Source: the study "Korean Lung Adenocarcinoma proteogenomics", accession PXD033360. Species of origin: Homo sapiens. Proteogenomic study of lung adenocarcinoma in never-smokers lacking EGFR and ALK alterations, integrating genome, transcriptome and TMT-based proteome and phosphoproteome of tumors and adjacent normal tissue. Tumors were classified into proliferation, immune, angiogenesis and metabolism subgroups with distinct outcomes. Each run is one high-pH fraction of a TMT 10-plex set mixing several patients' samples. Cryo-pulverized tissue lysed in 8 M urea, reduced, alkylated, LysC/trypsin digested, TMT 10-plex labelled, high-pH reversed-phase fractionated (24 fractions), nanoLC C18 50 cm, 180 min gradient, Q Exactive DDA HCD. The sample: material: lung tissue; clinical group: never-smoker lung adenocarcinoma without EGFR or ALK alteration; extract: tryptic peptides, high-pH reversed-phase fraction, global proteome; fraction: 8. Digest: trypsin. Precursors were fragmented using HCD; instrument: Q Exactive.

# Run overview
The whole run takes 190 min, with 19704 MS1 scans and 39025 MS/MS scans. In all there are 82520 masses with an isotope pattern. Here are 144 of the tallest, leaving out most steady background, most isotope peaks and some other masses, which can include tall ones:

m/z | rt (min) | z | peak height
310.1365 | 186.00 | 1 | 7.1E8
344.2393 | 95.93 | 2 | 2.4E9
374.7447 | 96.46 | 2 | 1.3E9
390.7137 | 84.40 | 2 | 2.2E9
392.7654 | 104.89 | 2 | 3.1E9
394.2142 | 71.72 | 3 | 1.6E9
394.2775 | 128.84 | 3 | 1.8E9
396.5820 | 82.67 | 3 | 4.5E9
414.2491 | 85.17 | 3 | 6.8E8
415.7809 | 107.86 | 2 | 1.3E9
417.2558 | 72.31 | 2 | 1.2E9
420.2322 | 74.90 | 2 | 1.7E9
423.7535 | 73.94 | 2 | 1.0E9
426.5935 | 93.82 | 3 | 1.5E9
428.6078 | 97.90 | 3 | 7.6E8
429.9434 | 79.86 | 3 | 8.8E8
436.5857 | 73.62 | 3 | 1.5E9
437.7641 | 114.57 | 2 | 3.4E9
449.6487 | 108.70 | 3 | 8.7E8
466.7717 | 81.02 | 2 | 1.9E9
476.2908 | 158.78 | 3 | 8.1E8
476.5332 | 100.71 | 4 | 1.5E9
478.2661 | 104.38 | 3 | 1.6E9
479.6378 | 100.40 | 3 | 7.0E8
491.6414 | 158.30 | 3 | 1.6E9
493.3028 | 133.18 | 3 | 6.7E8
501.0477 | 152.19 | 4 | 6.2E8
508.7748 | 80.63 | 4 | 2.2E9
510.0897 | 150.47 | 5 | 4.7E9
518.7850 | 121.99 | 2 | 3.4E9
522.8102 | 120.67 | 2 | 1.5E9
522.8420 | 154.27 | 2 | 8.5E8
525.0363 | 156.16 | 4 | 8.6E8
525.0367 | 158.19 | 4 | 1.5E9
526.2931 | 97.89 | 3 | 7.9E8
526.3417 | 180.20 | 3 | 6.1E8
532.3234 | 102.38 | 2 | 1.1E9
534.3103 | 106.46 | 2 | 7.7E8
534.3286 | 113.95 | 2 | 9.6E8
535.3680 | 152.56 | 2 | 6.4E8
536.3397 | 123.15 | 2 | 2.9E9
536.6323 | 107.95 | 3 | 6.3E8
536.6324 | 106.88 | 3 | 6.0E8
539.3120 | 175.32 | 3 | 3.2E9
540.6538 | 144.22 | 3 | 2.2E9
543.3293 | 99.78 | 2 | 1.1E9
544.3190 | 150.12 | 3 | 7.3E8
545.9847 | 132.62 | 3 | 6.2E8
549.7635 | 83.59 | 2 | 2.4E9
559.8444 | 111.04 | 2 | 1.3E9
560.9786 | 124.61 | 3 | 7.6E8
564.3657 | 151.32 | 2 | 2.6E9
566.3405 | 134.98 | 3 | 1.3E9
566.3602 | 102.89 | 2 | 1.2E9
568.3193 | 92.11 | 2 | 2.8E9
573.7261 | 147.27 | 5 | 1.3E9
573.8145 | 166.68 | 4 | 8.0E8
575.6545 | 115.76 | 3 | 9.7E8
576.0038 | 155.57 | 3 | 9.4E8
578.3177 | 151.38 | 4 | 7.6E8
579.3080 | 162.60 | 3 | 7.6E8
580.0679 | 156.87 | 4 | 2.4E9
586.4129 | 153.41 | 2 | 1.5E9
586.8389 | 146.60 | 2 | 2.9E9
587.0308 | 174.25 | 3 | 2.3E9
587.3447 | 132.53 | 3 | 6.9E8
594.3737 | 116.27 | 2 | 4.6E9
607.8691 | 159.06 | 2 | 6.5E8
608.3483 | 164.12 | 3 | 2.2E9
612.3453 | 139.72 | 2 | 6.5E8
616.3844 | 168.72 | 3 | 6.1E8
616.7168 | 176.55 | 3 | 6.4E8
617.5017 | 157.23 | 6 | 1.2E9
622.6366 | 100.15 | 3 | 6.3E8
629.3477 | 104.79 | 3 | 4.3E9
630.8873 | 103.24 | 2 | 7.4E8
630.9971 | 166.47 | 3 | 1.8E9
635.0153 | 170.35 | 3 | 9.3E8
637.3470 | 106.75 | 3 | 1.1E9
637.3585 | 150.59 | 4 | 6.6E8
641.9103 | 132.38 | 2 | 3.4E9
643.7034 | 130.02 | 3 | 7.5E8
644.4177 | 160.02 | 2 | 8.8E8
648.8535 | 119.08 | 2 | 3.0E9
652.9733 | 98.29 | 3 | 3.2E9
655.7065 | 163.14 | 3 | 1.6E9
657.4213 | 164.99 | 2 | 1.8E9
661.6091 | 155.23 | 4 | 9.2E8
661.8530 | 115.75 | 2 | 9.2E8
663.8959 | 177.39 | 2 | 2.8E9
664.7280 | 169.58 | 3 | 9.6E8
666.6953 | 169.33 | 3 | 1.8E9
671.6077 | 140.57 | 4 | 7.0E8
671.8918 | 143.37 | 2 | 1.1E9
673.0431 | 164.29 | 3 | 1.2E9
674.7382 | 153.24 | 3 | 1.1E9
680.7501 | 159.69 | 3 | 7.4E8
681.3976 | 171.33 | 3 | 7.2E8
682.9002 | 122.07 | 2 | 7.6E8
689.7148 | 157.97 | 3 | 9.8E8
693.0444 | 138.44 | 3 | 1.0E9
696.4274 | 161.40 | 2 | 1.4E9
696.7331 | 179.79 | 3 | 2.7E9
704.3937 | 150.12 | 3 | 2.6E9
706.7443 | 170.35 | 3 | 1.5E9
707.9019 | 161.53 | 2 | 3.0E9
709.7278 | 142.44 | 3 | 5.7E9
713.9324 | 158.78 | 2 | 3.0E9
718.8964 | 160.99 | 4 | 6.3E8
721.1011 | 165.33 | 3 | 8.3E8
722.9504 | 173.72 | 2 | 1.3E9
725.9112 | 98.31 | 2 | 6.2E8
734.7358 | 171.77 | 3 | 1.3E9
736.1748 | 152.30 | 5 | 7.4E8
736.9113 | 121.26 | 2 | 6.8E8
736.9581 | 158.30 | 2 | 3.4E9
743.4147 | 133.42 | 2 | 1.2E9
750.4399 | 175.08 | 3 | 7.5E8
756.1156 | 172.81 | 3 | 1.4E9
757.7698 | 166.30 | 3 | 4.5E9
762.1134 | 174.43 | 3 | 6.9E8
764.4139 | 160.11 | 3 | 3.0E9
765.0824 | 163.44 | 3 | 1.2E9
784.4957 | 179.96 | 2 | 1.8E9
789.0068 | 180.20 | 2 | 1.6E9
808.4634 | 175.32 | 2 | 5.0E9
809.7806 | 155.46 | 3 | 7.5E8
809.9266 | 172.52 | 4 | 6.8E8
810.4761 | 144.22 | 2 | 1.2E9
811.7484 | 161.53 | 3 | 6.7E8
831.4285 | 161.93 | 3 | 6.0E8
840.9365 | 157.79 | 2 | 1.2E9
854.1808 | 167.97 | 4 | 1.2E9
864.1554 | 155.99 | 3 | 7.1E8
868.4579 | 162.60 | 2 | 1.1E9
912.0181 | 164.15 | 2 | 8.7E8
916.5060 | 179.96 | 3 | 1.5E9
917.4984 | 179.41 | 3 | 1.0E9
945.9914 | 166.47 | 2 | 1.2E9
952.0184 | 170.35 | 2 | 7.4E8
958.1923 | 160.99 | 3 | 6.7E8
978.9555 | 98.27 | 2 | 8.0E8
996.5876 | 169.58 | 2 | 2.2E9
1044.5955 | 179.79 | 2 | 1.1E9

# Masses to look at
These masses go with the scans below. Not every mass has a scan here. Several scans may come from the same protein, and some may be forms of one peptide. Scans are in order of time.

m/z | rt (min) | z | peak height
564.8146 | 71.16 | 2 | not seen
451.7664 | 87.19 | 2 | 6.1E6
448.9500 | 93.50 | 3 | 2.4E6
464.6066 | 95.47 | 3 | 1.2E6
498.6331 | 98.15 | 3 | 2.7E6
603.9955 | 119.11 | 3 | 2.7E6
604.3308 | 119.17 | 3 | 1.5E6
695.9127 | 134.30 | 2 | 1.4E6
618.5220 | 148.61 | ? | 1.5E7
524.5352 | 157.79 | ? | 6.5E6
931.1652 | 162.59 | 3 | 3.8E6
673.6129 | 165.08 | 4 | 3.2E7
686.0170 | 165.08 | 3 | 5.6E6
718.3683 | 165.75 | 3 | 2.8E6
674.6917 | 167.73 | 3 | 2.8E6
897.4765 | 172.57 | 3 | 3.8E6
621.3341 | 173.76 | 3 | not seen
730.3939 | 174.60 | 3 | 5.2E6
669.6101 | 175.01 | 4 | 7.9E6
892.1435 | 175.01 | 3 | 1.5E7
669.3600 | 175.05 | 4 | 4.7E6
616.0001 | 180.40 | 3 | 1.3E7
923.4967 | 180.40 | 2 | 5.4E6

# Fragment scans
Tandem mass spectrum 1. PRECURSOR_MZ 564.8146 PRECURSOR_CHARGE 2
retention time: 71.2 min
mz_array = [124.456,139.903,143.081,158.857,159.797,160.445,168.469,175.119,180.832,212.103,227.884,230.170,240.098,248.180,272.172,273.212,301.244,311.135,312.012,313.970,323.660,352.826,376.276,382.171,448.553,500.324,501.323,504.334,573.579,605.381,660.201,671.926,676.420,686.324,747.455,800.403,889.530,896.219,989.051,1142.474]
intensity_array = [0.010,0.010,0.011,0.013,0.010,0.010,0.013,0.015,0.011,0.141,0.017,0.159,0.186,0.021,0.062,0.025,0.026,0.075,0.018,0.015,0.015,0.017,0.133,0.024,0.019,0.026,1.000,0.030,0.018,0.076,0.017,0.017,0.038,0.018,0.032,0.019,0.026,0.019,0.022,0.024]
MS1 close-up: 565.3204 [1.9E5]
Call: no confident match

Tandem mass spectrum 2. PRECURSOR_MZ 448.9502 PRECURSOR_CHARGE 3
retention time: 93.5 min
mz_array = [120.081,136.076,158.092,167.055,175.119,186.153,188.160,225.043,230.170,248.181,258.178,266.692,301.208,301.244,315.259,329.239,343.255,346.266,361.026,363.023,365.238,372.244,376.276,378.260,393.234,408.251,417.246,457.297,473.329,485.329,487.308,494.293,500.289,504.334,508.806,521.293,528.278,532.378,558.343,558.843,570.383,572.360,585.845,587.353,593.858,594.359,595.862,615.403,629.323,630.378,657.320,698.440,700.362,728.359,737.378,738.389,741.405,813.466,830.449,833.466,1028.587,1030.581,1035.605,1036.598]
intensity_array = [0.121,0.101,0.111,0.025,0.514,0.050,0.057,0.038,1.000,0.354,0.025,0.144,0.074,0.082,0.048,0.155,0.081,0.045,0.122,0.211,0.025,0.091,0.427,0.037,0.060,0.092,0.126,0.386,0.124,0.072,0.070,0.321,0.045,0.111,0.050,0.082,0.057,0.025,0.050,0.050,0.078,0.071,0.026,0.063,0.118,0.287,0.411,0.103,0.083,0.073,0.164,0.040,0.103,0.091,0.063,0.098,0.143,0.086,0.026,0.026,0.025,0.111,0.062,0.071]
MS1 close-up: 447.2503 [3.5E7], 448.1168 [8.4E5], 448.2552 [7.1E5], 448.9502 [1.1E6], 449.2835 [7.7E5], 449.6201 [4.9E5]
Call: [TMT6plex]-VQLQDRK[TMT6plex]
Est. probability: 95%
Also possible: n/a
Source protein: Thioredoxin reductase 2, mitochondrial (TXNRD2, Q9NNW7)
Matched peaks: 376.276 y1 +K[TMT6plex] | 532.378 y2 +R | 266.692 y2^2 | 508.806 y6^2 | 329.239 b1 +[TMT6plex]-V | 457.297 b2 +Q | 570.383 b3 +L | 698.440 b4 +Q | 813.466 b5 +D | 258.178 y2-NH3^2 | 630.378 y3-NH3 | 500.289 y6-NH3^2 | 301.244 a1 | 230.170 intact tag

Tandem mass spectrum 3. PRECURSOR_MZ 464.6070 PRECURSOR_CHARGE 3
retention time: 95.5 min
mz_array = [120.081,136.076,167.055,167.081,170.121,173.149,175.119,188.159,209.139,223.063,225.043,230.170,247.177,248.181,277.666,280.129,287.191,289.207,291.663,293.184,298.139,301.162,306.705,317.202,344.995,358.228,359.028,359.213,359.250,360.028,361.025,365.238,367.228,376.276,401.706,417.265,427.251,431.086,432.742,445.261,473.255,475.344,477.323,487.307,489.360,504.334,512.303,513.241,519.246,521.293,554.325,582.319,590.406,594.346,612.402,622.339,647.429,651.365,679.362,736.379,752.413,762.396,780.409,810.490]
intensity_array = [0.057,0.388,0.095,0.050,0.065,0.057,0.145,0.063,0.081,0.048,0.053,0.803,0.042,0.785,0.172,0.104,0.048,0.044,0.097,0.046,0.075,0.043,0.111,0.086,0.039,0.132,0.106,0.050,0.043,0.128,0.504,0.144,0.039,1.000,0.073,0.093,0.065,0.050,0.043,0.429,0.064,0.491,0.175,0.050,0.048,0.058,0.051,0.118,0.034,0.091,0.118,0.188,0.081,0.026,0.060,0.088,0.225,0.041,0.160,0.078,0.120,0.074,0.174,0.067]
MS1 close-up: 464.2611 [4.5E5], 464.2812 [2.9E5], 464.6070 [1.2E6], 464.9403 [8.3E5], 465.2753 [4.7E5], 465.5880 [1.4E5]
Call: [TMT6plex]-GASHYGLTK[TMT6plex]
Est. probability: 98%
Also possible: n/a
Source protein: E3 ubiquitin-protein ligase LNX (LNX1, Q8TBB1)
Matched peaks: 376.276 y1 +K[TMT6plex] | 477.323 y2 +T | 590.406 y3 +L | 647.429 y4 +G | 810.490 y5 +Y | 287.191 b1 +[TMT6plex]-G | 358.228 b2 +A | 445.261 b3 +S | 582.319 b4 +H | 291.663 b4^2 | 401.706 b6^2 +YG | 359.250 y1-NH3 | 427.251 b3-H2O | 417.265 a3 | 554.325 a4 | 136.076 imm Y | 230.170 intact tag

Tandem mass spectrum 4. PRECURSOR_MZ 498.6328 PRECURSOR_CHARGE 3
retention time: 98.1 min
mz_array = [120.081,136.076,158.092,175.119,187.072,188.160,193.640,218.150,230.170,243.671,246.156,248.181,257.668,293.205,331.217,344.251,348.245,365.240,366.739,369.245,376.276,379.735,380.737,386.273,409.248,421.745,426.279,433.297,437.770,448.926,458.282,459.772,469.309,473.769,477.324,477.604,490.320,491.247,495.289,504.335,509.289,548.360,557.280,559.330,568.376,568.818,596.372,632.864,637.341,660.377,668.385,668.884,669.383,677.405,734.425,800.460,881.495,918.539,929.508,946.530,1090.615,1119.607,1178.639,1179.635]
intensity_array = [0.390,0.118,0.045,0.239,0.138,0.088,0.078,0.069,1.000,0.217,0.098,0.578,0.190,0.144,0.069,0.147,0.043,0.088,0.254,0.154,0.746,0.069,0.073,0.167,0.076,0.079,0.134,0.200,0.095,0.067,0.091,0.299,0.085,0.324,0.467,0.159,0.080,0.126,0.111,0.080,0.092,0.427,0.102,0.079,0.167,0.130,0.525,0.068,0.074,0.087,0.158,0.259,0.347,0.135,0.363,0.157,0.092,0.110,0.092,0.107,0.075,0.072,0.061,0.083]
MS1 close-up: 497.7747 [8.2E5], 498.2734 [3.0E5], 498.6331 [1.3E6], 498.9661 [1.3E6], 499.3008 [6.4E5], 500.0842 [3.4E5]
Call: [TMT6plex]-RQVFGEATK[TMT6plex]
Est. probability: 99%
Also possible: n/a
Source protein: Cathepsin D (CTSD, P07339)
Matched peaks: 376.276 y1 +K[TMT6plex] | 477.324 y2 +T | 548.360 y3 +A | 677.405 y4 +E | 734.425 y5 +G | 881.495 y6 +F | 386.273 b1 +[TMT6plex]-R | 193.640 b1^2 | 257.668 b2^2 +Q | 380.737 b4^2 +VF | 409.248 b5^2 +G | 946.530 b6 +E | 473.769 b6^2 | 509.289 b7^2 +A | 660.377 y4-NH3 | 1090.615 y8-H2O | 596.372 b3-NH3 | 800.460 b5-NH3 | 929.508 b6-NH3 | 918.539 a6 | 187.072 internal GE | 120.081 imm F | 230.170 intact tag

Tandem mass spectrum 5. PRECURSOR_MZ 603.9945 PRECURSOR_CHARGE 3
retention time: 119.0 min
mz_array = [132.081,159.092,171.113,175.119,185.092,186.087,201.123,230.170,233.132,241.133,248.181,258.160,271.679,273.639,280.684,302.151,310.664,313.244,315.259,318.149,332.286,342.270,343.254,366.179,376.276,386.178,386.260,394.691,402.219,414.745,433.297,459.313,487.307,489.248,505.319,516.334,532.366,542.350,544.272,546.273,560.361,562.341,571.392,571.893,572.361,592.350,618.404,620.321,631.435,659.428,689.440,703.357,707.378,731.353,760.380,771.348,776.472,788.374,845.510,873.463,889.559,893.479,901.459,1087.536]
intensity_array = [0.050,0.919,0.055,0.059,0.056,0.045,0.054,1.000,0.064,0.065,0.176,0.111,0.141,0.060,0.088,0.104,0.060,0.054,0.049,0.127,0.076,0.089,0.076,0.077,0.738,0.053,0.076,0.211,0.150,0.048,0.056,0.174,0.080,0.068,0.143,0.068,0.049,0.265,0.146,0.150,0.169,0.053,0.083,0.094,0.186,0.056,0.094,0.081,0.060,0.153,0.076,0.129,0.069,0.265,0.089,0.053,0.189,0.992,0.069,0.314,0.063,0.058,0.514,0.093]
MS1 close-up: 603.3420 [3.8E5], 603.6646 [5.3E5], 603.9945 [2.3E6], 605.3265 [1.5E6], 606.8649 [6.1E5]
Call: [TMT6plex]-GDSGGQGLWVTM[Oxidation]K[TMT6plex]
Est. probability: 90%
Also possible: n/a
Source protein: Dedicator of cytokinesis protein 2 (DOCK2, Q92608)
Matched peaks: 376.276 y1 +K[TMT6plex] | 402.219 b2 +[TMT6plex]-GD | 489.248 b3 +S | 546.273 b4 +G | 731.353 b6 +GQ | 788.374 b7 +G | 901.459 b8 +L | 1087.536 b9 +W | 459.313 y2-CH4SO | 560.361 y3-CH4SO | 659.428 y4-CH4SO | 845.510 y5-CH4SO | 771.348 b7-NH3 | 703.357 a6 | 760.380 a7 | 873.463 a8 | 159.092 imm W | 230.170 intact tag

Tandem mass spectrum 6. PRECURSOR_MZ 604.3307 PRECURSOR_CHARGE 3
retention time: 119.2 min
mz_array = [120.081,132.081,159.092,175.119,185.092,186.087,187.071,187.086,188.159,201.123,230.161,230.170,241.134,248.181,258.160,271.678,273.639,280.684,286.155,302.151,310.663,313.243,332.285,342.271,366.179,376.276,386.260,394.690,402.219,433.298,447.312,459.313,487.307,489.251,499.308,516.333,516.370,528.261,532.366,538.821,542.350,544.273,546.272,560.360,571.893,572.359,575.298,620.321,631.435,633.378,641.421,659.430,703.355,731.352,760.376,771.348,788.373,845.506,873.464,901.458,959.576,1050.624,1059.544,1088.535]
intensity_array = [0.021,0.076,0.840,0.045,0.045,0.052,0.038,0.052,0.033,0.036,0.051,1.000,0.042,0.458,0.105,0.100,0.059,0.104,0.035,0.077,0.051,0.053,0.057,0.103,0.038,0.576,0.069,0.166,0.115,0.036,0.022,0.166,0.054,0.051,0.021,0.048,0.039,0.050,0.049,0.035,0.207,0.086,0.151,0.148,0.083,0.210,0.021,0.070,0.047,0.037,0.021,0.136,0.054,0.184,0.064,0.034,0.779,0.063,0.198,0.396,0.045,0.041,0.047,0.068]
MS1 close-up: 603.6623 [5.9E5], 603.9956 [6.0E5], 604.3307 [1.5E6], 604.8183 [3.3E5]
Call: [TMT6plex]-GDSGGQGLWVTM[Oxidation]K[TMT6plex] at M+1
Est. probability: 85%
Also possible: another sequence or form (prob. 15%)
Source protein: Dedicator of cytokinesis protein 2 (DOCK2, Q92608)
Matched peaks: 376.276 y1 +K[TMT6plex] | 402.219 b2 +[TMT6plex]-GD | 489.251 b3 +S | 546.272 b4 +G | 731.352 b6 +GQ | 788.373 b7 +G | 901.458 b8 +L | 459.313 y2-CH4SO | 560.360 y3-CH4SO | 659.430 y4-CH4SO | 845.506 y5-CH4SO | 528.261 b4-H2O | 771.348 b7-NH3 | 703.355 a6 | 760.376 a7 | 873.464 a8 | 159.092 imm W | 230.170 intact tag

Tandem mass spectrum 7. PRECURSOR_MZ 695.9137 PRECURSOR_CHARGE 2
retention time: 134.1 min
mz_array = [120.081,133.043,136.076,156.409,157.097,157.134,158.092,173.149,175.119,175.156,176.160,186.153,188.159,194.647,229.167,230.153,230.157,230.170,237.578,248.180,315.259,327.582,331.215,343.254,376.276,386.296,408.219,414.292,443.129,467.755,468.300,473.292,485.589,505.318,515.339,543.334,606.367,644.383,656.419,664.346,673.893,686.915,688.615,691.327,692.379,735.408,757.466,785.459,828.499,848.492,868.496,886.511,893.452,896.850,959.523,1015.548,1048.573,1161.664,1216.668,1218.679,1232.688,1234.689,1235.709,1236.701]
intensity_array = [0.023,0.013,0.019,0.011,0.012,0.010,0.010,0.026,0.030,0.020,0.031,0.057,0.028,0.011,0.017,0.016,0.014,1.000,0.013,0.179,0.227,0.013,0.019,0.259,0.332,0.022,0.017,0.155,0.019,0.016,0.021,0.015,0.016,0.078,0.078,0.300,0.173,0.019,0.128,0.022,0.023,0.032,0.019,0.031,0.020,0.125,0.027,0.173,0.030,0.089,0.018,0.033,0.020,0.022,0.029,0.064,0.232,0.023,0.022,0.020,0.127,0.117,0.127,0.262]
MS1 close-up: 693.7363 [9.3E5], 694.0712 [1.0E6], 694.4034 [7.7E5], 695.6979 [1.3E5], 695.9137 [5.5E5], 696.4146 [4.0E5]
Call: [TMT6plex]-IAELETEK[TMT6plex]
Est. probability: 99%
Also possible: n/a
Source protein: Axonemal dynein light intermediate polypeptide 1 (DNALI1, O14645)
Matched peaks: 376.276 y1 +K[TMT6plex] | 505.318 y2 +E | 606.367 y3 +T | 735.408 y4 +E | 848.492 y5 +L | 1048.573 y7 +AE | 343.254 b1 +[TMT6plex]-I | 414.292 b2 +A | 543.334 b3 +E | 656.419 b4 +L | 785.459 b5 +E | 886.511 b6 +T | 1015.548 b7 +E | 959.523 y6-H2O | 868.496 b6-H2O | 315.259 a1 | 386.296 a2 | 515.339 a3 | 757.466 a5 | 686.915 precursor-H2O^2 | 230.170 intact tag

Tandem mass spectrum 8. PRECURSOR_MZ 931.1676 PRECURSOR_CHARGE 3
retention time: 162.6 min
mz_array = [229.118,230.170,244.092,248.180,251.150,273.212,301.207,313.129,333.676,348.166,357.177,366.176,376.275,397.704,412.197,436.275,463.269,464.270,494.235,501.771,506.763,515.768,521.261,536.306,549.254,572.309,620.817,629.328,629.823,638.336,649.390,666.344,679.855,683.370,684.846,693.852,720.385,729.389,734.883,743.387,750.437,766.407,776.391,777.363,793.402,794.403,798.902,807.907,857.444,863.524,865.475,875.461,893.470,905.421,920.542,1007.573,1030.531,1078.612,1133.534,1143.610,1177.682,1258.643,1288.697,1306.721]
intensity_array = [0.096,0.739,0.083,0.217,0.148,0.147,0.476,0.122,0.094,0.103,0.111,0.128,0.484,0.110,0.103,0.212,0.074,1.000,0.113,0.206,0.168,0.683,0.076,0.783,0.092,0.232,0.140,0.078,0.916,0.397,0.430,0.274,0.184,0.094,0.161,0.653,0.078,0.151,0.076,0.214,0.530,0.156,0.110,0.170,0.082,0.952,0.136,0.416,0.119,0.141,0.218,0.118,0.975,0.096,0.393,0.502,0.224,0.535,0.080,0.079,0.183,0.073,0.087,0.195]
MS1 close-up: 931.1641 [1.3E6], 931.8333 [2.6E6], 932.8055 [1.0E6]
Call: [TMT6plex]-AYW[Oxidation]QVHLDQVEVASGLTLC[Carbamidomethyl]K[TMT6plex]
Est. probability: 90%
Also possible: n/a
Source protein: Cathepsin D (CTSD, P07339)
Matched peaks: 376.275 y1 +K[TMT6plex] | 536.306 y2 +C[Carbamidomethyl] | 649.390 y3 +L | 750.437 y4 +T | 863.524 y5 +L | 920.542 y6 +G | 1007.573 y7 +S | 1078.612 y8 +A | 1177.682 y9 +V | 1306.721 y10 +E | 301.207 b1 +[TMT6plex]-A | 464.270 b2 +Y | 666.344 b3 +W[Oxidation] | 794.403 b4 +Q | 893.470 b5 +V | 1030.531 b6 +H | 515.768 b6^2 | 1143.610 b7 +L | 572.309 b7^2 | 1258.643 b8 +D | 629.823 b8^2 | 693.852 b9^2 +Q | 743.387 b10^2 +V | 807.907 b11^2 +E | 857.444 b12^2 +V | 776.391 b4-H2O | 875.461 b5-H2O | 506.763 b6-H2O^2 | 620.817 b8-H2O^2 | 684.846 b9-H2O^2 | 798.902 b11-H2O^2 | 273.212 a1 | 436.275 a2 | 766.407 a4 | 865.475 a5 | 229.118 internal LD | 244.092 internal DQ | 251.150 internal HL | 357.177 internal LDQ | 366.176 internal HLD | 494.235 internal HLDQ | 230.170 intact tag

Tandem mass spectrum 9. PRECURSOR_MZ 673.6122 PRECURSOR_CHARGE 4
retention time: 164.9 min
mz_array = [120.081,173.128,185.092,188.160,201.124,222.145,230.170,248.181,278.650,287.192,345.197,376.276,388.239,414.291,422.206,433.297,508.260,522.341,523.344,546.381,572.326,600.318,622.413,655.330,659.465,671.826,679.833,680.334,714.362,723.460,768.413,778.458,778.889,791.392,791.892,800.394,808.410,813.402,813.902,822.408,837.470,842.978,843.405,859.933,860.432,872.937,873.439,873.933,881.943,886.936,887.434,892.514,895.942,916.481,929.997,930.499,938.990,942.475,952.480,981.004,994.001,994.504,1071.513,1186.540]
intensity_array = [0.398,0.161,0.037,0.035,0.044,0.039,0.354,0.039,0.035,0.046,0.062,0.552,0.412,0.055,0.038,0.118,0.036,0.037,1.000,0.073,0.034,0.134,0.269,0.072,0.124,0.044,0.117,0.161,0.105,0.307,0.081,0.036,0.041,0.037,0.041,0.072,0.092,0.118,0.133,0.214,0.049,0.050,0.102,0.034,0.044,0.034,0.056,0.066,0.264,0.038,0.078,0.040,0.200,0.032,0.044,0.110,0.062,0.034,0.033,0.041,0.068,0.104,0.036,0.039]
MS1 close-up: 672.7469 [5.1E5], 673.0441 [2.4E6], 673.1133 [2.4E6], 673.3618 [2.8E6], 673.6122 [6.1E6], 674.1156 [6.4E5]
Call: [TMT6plex]-GM[Oxidation]TENEVEDRLTSFITVFK[TMT6plex] at M+1
Est. probability: 85%
Also possible: another sequence or form (prob. 15%)
Source protein: Cullin-2 (CUL2, Q13617)
Matched peaks: 376.276 y1 +K[TMT6plex] | 523.344 y2 +F | 622.413 y3 +V | 723.460 y4 +T | 778.458 y11^2 | 842.978 y12^2 +E | 892.514 y13^2 +V | 287.192 b1 +[TMT6plex]-G | 600.318 b4-CH4SO | 714.362 b5-CH4SO | 843.405 b6-CH4SO | 942.475 b7-CH4SO | 1071.513 b8-CH4SO | 1186.540 b9-CH4SO | 120.081 imm F | 230.170 intact tag

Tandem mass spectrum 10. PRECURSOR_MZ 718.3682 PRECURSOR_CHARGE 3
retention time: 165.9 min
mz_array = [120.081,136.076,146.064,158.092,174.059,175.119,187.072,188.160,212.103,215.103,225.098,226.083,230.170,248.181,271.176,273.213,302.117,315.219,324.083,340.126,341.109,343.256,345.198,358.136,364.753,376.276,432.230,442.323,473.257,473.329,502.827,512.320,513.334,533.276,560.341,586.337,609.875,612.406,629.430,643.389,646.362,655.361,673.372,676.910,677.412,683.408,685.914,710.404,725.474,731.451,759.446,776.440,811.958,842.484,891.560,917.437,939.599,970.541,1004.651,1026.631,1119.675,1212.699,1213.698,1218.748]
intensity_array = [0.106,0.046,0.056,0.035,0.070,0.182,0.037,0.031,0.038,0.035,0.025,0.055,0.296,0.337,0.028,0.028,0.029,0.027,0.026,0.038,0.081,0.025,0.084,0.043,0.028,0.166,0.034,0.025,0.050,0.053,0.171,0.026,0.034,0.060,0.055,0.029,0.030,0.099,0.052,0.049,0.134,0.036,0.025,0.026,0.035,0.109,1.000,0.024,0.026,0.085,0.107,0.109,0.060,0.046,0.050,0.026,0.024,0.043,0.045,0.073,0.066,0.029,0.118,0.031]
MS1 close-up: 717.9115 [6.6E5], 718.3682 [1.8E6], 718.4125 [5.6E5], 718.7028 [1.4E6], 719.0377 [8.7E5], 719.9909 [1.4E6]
Call: [Acetyl]-MQNDAGEFVDLYVPRK[TMT6plex]
Est. probability: 99%
Also possible: n/a
Source protein: Small ribosomal subunit protein eS21 (RPS21, P63220)
Matched peaks: 376.276 y1 +K[TMT6plex] | 629.430 y3 +PR | 315.219 y3^2 | 364.753 y4^2 +V | 891.560 y5 +Y | 1004.651 y6 +L | 502.827 y6^2 | 1119.675 y7 +D | 560.341 y7^2 | 1218.748 y8 +V | 609.875 y8^2 | 683.408 y9^2 +F | 776.440 y11^2 +GE | 811.958 y12^2 +A | 174.059 b1 +[Acetyl]-M | 302.117 b2 +Q | 612.406 y3-NH3 | 146.064 a1 | 358.136 internal QND | 120.081 imm F | 136.076 imm Y | 230.170 intact tag

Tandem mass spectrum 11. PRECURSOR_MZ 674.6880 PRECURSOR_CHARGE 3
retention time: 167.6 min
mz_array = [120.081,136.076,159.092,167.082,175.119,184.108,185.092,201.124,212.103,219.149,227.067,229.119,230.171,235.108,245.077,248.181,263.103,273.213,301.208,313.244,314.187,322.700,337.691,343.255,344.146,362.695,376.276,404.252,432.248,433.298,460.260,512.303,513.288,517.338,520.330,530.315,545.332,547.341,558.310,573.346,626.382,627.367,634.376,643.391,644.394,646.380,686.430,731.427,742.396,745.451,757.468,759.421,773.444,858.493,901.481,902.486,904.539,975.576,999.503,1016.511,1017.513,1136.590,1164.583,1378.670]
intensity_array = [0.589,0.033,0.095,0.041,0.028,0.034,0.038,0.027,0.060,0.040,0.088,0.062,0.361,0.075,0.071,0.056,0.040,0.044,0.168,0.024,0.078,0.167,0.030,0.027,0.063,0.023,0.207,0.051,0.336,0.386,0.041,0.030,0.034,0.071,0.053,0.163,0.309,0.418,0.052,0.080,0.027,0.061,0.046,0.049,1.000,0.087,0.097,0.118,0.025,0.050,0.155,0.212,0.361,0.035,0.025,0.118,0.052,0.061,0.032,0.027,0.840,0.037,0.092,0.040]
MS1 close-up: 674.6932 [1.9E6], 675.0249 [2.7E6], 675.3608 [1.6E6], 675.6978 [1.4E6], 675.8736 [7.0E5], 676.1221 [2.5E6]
Call: [TMT6plex]-AMIEVEDFVDPNGK[TMT6plex]
Est. probability: 90%
Also possible: n/a
Source protein: Golgi-specific brefeldin A-resistance guanine nucleotide exchange factor 1 (GBF1, Q92538)
Matched peaks: 376.276 y1 +K[TMT6plex] | 433.298 y2 +G | 547.341 y3 +N | 644.394 y4 +P | 322.700 y4^2 | 759.421 y5 +D | 858.493 y6 +V | 301.208 b1 +[TMT6plex]-A | 432.248 b2 +M | 545.332 b3 +I | 773.444 b5 +EV | 902.486 b6 +E | 1017.513 b7 +D | 1164.583 b8 +F | 1378.670 b10 +VD | 530.315 y3-NH3 | 626.382 y4-H2O | 627.367 y4-NH3 | 314.187 y4-NH3^2 | 742.396 y5-NH3 | 999.503 b7-H2O | 273.213 a1 | 404.252 a2 | 517.338 a3 | 745.451 a5 | 1136.590 a8 | 184.108 internal PN-CO | 201.124 internal EV-CO | 212.103 internal PN | 227.067 internal ED-H2O | 229.119 internal EV | 235.108 internal DF-CO | 245.077 internal ED | 263.103 internal DF | 344.146 internal VED | 120.081 imm F | 230.171 intact tag

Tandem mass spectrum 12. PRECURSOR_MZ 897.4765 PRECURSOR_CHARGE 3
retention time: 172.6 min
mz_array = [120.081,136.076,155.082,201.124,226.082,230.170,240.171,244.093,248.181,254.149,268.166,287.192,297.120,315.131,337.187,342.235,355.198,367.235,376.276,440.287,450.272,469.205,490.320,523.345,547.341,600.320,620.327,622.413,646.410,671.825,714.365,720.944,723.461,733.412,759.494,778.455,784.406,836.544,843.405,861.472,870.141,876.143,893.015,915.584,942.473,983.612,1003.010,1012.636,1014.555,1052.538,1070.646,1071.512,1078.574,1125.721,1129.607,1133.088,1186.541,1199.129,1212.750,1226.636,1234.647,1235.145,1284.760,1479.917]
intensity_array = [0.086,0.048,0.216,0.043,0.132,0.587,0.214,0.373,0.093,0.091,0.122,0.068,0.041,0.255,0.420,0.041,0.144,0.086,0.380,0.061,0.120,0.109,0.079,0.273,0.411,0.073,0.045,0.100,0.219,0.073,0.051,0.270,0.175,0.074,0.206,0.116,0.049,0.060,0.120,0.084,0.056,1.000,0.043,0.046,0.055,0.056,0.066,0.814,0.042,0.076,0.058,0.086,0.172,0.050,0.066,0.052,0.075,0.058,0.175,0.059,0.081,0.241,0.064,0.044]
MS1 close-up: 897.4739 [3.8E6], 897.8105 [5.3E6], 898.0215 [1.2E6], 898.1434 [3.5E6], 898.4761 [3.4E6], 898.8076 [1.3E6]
Call: [TMT6plex]-GM[Oxidation]TENEVEDRLTSFITVFK[TMT6plex]
Est. probability: 99%
Also possible: n/a
Source protein: Cullin-2 (CUL2, Q13617)
Matched peaks: 376.276 y1 +K[TMT6plex] | 523.345 y2 +F | 622.413 y3 +V | 723.461 y4 +T | 836.544 y5 +I | 983.612 y6 +F | 1070.646 y7 +S | 720.944 y10^2 +RLT | 778.455 y11^2 +D | 1078.574 y16^2 | 287.192 b1 +[TMT6plex]-G | 600.320 b4-CH4SO | 714.365 b5-CH4SO | 843.405 b6-CH4SO | 942.473 b7-CH4SO | 1071.512 b8-CH4SO | 1186.541 b9-CH4SO | 876.143 precursor-CH4SO^3 | 120.081 imm F | 230.170 intact tag

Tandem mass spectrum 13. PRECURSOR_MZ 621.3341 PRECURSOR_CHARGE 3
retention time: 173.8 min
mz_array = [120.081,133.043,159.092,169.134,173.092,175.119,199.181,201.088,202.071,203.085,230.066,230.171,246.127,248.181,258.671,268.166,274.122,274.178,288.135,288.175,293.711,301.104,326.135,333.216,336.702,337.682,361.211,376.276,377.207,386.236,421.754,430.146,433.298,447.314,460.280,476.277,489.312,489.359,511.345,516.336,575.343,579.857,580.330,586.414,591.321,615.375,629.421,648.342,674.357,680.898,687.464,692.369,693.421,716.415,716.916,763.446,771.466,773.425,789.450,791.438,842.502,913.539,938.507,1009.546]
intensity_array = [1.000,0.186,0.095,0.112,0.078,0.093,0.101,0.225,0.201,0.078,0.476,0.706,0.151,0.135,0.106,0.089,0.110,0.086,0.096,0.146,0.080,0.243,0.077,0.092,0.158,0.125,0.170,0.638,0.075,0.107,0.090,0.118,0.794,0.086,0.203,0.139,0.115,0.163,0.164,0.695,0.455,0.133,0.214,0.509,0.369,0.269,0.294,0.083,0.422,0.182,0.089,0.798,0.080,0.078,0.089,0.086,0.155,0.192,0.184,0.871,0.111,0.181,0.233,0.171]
Call: [TMT6plex]-MVMTVFAC[Carbamidomethyl]LM[Oxidation]GK[TMT6plex]
Est. probability: 99%
Also possible: n/a
Source protein: Plastin-2 (LCP1, P13796) (or a close relative)
Matched peaks: 376.276 y1 +K[TMT6plex] | 433.298 y2 +G | 580.330 y3 +M[Oxidation] | 693.421 y4 +L | 361.211 b1 +[TMT6plex]-M | 460.280 b2 +V | 591.321 b3 +M | 692.369 b4 +T | 791.438 b5 +V | 938.507 b6 +F | 1009.546 b7 +A | 516.336 y3-CH4SO | 629.421 y4-CH4SO | 789.450 y5-CH4SO | 674.357 b4-H2O | 773.425 b5-H2O | 333.216 a1 | 763.446 a5 | 246.127 internal C[Carbamidomethyl]L-CO | 274.122 internal C[Carbamidomethyl]L | 120.081 imm F | 133.043 imm C(cam) | 230.171 intact tag

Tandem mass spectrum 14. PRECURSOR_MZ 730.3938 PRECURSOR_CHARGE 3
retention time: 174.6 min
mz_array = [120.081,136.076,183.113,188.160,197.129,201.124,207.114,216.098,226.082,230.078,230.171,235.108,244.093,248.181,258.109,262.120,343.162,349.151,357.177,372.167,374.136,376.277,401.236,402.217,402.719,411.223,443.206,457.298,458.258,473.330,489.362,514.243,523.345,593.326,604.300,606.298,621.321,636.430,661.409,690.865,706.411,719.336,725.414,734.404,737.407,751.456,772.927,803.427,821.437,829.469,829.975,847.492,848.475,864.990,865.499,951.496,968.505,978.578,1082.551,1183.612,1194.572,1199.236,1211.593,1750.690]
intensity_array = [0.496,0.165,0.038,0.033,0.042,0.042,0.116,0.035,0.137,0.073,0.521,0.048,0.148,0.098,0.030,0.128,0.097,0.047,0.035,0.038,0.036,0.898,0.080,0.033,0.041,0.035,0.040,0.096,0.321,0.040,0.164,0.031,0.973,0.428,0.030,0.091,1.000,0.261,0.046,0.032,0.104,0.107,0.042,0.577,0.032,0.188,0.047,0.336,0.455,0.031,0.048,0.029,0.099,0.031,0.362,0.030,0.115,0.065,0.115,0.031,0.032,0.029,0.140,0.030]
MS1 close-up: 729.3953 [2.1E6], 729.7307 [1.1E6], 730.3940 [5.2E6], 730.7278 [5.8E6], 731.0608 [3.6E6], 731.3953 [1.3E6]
Call: [TMT6plex]-GNGYISFNELNDLFK[TMT6plex]
Est. probability: 99%
Also possible: n/a
Source protein: Plastin-2 (LCP1, P13796)
Matched peaks: 376.277 y1 +K[TMT6plex] | 523.345 y2 +F | 636.430 y3 +L | 751.456 y4 +D | 865.499 y5 +N | 978.578 y6 +L | 401.236 b2 +[TMT6plex]-GN | 458.258 b3 +G | 621.321 b4 +Y | 734.404 b5 +I | 821.437 b6 +S | 968.505 b7 +F | 1082.551 b8 +N | 1211.593 b9 +E | 847.492 y5-H2O | 848.475 y5-NH3 | 604.300 b4-NH3 | 803.427 b6-H2O | 1194.572 b9-NH3 | 593.326 a4 | 706.411 a5 | 183.113 internal IS-H2O | 201.124 internal IS | 207.114 internal SF-CO | 216.098 internal NE-CO | 226.082 internal NE-H2O | 230.078 internal ND | 235.108 internal SF | 244.093 internal NE | 262.120 internal FN | 343.162 internal LND | 349.151 internal SFN | 357.177 internal NEL | 120.081 imm F | 136.076 imm Y | 230.171 intact tag

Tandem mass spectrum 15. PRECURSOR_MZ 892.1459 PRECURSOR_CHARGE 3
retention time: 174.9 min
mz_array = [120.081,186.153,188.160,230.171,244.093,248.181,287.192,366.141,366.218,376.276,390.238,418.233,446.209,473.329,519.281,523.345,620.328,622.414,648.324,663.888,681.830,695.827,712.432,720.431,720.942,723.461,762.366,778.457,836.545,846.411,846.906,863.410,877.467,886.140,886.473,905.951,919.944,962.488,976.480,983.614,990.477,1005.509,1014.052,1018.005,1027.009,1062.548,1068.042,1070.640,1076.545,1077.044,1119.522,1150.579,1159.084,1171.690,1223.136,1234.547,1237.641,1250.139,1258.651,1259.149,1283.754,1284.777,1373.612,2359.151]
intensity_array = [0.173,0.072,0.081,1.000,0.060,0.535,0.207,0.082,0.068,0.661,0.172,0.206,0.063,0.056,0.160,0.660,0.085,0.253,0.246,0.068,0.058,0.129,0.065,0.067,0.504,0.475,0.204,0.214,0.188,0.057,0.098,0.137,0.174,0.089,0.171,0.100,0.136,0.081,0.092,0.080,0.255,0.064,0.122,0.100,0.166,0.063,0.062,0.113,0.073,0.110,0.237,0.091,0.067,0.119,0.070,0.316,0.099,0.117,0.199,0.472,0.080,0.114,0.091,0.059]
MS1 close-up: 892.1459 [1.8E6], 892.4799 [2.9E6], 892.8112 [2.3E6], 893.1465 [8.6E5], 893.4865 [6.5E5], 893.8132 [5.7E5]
Compared with scan 12, the neutral mass is about 15.99 Da lighter. Shared peaks include scan 12's y2, y3, y4, y5, y6, y7, y10^2 and y11^2.
Call: [TMT6plex]-GMTENEVEDRLTSFITVFK[TMT6plex]
Est. probability: 99%
Also possible: n/a
Source protein: Cullin-2 (CUL2, Q13617)
Matched peaks: 376.276 y1 +K[TMT6plex] | 523.345 y2 +F | 622.414 y3 +V | 723.461 y4 +T | 836.545 y5 +I | 983.614 y6 +F | 1070.640 y7 +S | 1171.690 y8 +T | 1284.777 y9 +L | 720.942 y10^2 +R | 778.457 y11^2 +D | 1014.052 y15^2 | 287.192 b1 +[TMT6plex]-G | 418.233 b2 +M | 519.281 b3 +T | 648.324 b4 +E | 762.366 b5 +N | 990.477 b7 +EV | 1119.522 b8 +E | 1234.547 b9 +D | 695.827 b10^2 +R | 846.411 b13^2 +LTS | 919.944 b14^2 +F | 976.480 b15^2 +I | 1027.009 b16^2 +T | 1076.545 b17^2 +V | 712.432 y10-NH3^2 | 1373.612 b10-NH3 | 1018.005 b16-H2O^2 | 390.238 a2 | 620.328 a4 | 962.488 a7 | 886.140 precursor-H2O^3 | 886.473 precursor-NH3^3 | 244.093 internal EN | 120.081 imm F | 230.171 intact tag | 846.906 b13^2 iso1 | 1077.044 b17^2 iso1

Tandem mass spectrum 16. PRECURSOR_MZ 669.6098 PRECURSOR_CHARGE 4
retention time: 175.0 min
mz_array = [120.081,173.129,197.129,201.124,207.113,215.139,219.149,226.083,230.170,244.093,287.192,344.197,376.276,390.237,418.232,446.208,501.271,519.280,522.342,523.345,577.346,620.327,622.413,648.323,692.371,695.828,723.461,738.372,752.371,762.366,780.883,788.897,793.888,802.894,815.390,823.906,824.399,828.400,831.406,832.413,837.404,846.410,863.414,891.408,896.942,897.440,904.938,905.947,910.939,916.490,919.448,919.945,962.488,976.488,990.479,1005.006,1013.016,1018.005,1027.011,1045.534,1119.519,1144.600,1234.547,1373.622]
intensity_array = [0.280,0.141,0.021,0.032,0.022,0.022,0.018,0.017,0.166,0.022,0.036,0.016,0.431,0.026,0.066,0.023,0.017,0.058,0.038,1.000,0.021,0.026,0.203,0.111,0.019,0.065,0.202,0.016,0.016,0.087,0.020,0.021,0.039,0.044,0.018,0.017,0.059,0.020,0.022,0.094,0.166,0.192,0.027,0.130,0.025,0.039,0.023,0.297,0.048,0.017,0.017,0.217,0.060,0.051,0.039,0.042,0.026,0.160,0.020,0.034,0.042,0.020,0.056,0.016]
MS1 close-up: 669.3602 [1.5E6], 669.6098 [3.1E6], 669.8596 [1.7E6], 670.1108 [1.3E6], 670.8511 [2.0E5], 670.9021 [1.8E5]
Call: [TMT6plex]-GMTENEVEDRLTSFITVFK[TMT6plex] at M+1
Est. probability: 99%
Also possible: n/a
Source protein: Cullin-2 (CUL2, Q13617)
Matched peaks: 376.276 y1 +K[TMT6plex] | 523.345 y2 +F | 622.413 y3 +V | 723.461 y4 +T | 287.192 b1 +[TMT6plex]-G | 418.232 b2 +M | 519.280 b3 +T | 648.323 b4 +E | 762.366 b5 +N | 891.408 b6 +E | 990.479 b7 +V | 1119.519 b8 +E | 1234.547 b9 +D | 695.828 b10^2 +R | 752.371 b11^2 +L | 802.894 b12^2 +T | 846.410 b13^2 +S | 919.945 b14^2 +F | 976.488 b15^2 +I | 1027.011 b16^2 +T | 577.346 y8-H2O^2 | 501.271 b3-H2O | 1373.622 b10-NH3 | 793.888 b12-H2O^2 | 837.404 b13-H2O^2 | 910.939 b14-H2O^2 | 1018.005 b16-H2O^2 | 390.237 a2 | 620.327 a4 | 863.414 a6 | 962.488 a7 | 173.129 internal TV-CO | 197.129 internal LT-H2O | 201.124 internal TV | 215.139 internal LT | 226.083 internal EN-H2O | 244.093 internal EN | 120.081 imm F | 230.170 intact tag

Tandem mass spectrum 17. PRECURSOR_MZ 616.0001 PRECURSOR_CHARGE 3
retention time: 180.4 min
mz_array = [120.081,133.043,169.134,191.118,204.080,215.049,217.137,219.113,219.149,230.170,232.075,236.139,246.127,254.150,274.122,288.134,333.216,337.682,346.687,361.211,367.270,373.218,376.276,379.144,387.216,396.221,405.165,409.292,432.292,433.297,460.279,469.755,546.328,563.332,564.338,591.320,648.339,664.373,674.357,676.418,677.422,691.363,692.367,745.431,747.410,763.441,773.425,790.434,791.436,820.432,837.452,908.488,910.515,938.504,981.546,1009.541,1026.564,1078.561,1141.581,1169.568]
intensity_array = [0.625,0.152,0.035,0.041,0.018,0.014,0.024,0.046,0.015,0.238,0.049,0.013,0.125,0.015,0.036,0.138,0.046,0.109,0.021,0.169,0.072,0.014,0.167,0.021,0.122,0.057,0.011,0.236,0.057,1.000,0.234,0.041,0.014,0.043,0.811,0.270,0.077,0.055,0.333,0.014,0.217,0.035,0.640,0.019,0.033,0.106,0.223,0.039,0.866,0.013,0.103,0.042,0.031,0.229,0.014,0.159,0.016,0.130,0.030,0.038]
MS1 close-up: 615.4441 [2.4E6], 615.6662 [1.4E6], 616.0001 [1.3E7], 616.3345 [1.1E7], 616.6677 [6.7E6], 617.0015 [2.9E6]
Compared with scan 13, this peptide measures about 16.00 Da lighter. Recurring here: scan 13's b2, b3, b4, b5, b6, b7, y1 and y2. Shifted by that mass: that scan's y3 to 564.338, y4 to 677.422.
Call: [TMT6plex]-MVMTVFAC[Carbamidomethyl]LMGK[TMT6plex]
Est. probability: 99%
Also possible: n/a
Source protein: Plastin-2 (LCP1, P13796) (or a close relative)
Matched peaks: 376.276 y1 +K[TMT6plex] | 433.297 y2 +G | 564.338 y3 +M | 677.422 y4 +L | 837.452 y5 +C[Carbamidomethyl] | 908.488 y6 +A | 361.211 b1 +[TMT6plex]-M | 460.279 b2 +V | 591.320 b3 +M | 692.367 b4 +T | 791.436 b5 +V | 938.504 b6 +F | 1009.541 b7 +A | 1169.568 b8 +C[Carbamidomethyl] | 546.328 y3-H2O | 820.432 y5-NH3 | 674.357 b4-H2O | 773.425 b5-H2O | 333.216 a1 | 664.373 a4 | 763.441 a5 | 910.515 a6 | 981.546 a7 | 1141.581 a8 | 191.118 internal FA-CO | 204.080 internal AC[Carbamidomethyl]-CO | 219.113 internal FA | 232.075 internal AC[Carbamidomethyl] | 246.127 internal C[Carbamidomethyl]L-CO | 274.122 internal C[Carbamidomethyl]L | 379.144 internal FAC[Carbamidomethyl] | 405.165 internal C[Carbamidomethyl]LM | 120.081 imm F | 133.043 imm C(cam) | 230.170 intact tag

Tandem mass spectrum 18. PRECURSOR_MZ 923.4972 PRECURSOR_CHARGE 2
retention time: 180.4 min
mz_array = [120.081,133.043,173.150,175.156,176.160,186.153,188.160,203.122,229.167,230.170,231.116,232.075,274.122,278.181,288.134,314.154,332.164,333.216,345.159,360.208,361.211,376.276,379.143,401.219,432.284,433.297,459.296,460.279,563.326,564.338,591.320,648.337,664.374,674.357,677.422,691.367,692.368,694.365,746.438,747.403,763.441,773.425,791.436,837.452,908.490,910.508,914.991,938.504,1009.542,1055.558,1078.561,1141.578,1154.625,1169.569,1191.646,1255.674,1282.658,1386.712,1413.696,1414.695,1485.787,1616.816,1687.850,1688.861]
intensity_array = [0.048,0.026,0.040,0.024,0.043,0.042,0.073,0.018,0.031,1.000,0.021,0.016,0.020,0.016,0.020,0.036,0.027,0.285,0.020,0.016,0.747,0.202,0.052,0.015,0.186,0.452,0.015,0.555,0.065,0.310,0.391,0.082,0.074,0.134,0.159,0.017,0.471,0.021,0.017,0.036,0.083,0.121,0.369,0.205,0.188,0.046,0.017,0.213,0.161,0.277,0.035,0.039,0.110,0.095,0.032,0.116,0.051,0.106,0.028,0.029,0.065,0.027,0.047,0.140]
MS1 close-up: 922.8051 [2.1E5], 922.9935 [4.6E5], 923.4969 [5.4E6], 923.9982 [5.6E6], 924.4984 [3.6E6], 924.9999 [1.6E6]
The same neutral mass as scan 17, in a different charge state and at about the same time. Shared peaks include scan 17's b7, b8, y1, y2, y3, y4, y5 and y6.
Call: [TMT6plex]-MVMTVFAC[Carbamidomethyl]LMGK[TMT6plex]
Est. probability: 99%
Also possible: n/a
Source protein: Plastin-2 (LCP1, P13796) (or a close relative)
Matched peaks: 376.276 y1 +K[TMT6plex] | 433.297 y2 +G | 564.338 y3 +M | 677.422 y4 +L | 837.452 y5 +C[Carbamidomethyl] | 908.490 y6 +A | 1055.558 y7 +F | 1154.625 y8 +V | 1255.674 y9 +T | 1386.712 y10 +M | 1485.787 y11 +V | 361.211 b1 +[TMT6plex]-M | 460.279 b2 +V | 591.320 b3 +M | 692.368 b4 +T | 791.436 b5 +V | 938.504 b6 +F | 1009.542 b7 +A | 1169.569 b8 +C[Carbamidomethyl] | 1282.658 b9 +L | 1413.696 b10 +M | 674.357 b4-H2O | 773.425 b5-H2O | 333.216 a1 | 432.284 a2 | 563.326 a3 | 664.374 a4 | 763.441 a5 | 910.508 a6 | 1141.578 a8 | 914.991 precursor-NH3^2 | 203.122 internal VM-CO | 231.116 internal VM | 232.075 internal AC[Carbamidomethyl] | 274.122 internal C[Carbamidomethyl]L | 314.154 internal VMT-H2O | 332.164 internal VMT | 345.159 internal AC[Carbamidomethyl]L | 379.143 internal FAC[Carbamidomethyl] | 120.081 imm F | 133.043 imm C(cam) | 230.170 intact tag | 1414.695 b10 iso1

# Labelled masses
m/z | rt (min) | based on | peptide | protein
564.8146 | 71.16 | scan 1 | unassigned | -
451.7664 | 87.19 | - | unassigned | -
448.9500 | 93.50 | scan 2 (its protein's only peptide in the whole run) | [TMT6plex]-VQLQDRK[TMT6plex] | TXNRD2 (rests on one peptide)
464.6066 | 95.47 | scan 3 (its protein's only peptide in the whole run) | [TMT6plex]-GASHYGLTK[TMT6plex] | LNX1 (rests on one peptide)
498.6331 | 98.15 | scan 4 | [TMT6plex]-RQVFGEATK[TMT6plex] | CTSD
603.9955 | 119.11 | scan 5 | [TMT6plex]-GDSGGQGLWVTM[Oxidation]K[TMT6plex] | DOCK2
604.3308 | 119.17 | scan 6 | [TMT6plex]-GDSGGQGLWVTM[Oxidation]K[TMT6plex] at M+1 | DOCK2
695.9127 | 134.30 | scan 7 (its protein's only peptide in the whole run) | [TMT6plex]-IAELETEK[TMT6plex] | DNALI1 (rests on one peptide)
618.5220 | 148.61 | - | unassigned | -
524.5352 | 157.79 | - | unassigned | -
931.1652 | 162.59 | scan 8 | [TMT6plex]-AYW[Oxidation]QVHLDQVEVASGLTLC[Carbamidomethyl]K[TMT6plex] | CTSD
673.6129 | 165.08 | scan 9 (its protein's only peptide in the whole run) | [TMT6plex]-GM[Oxidation]TENEVEDRLTSFITVFK[TMT6plex] at M+1 | CUL2 (rests on one peptide)
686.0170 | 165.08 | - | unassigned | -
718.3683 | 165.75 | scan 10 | [Acetyl]-MQNDAGEFVDLYVPRK[TMT6plex] | RPS21
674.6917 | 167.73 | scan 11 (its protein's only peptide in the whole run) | [TMT6plex]-AMIEVEDFVDPNGK[TMT6plex] | GBF1 (rests on one peptide)
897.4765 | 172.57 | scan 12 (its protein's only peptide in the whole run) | [TMT6plex]-GM[Oxidation]TENEVEDRLTSFITVFK[TMT6plex] | CUL2 (rests on one peptide)
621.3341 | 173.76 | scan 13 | [TMT6plex]-MVMTVFAC[Carbamidomethyl]LM[Oxidation]GK[TMT6plex] | LCP1 (or a close relative)
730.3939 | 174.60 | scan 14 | [TMT6plex]-GNGYISFNELNDLFK[TMT6plex] | LCP1
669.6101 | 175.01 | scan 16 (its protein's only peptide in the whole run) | [TMT6plex]-GMTENEVEDRLTSFITVFK[TMT6plex] at M+1 | CUL2 (rests on one peptide)
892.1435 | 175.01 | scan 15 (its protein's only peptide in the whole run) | [TMT6plex]-GMTENEVEDRLTSFITVFK[TMT6plex] | CUL2 (rests on one peptide)
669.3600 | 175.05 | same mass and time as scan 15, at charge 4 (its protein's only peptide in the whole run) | [TMT6plex]-GMTENEVEDRLTSFITVFK[TMT6plex] | CUL2 (rests on one peptide)
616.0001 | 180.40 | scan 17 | [TMT6plex]-MVMTVFAC[Carbamidomethyl]LMGK[TMT6plex] | LCP1 (or a close relative)
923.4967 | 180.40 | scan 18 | [TMT6plex]-MVMTVFAC[Carbamidomethyl]LMGK[TMT6plex] | LCP1 (or a close relative)

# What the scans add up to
- Scans 4 and 8: 2 peptides of Cathepsin D (CTSD, P07339). These scans cover residues 176-184 and 268-287 of its 412 residues.
- Scans 13, 14, 17 and 18: 2 peptides of Plastin-2 (LCP1, P13796). These scans cover residues 25-39 and 611-622 of its 627 residues. 1 of the peptides could also come from a close relative.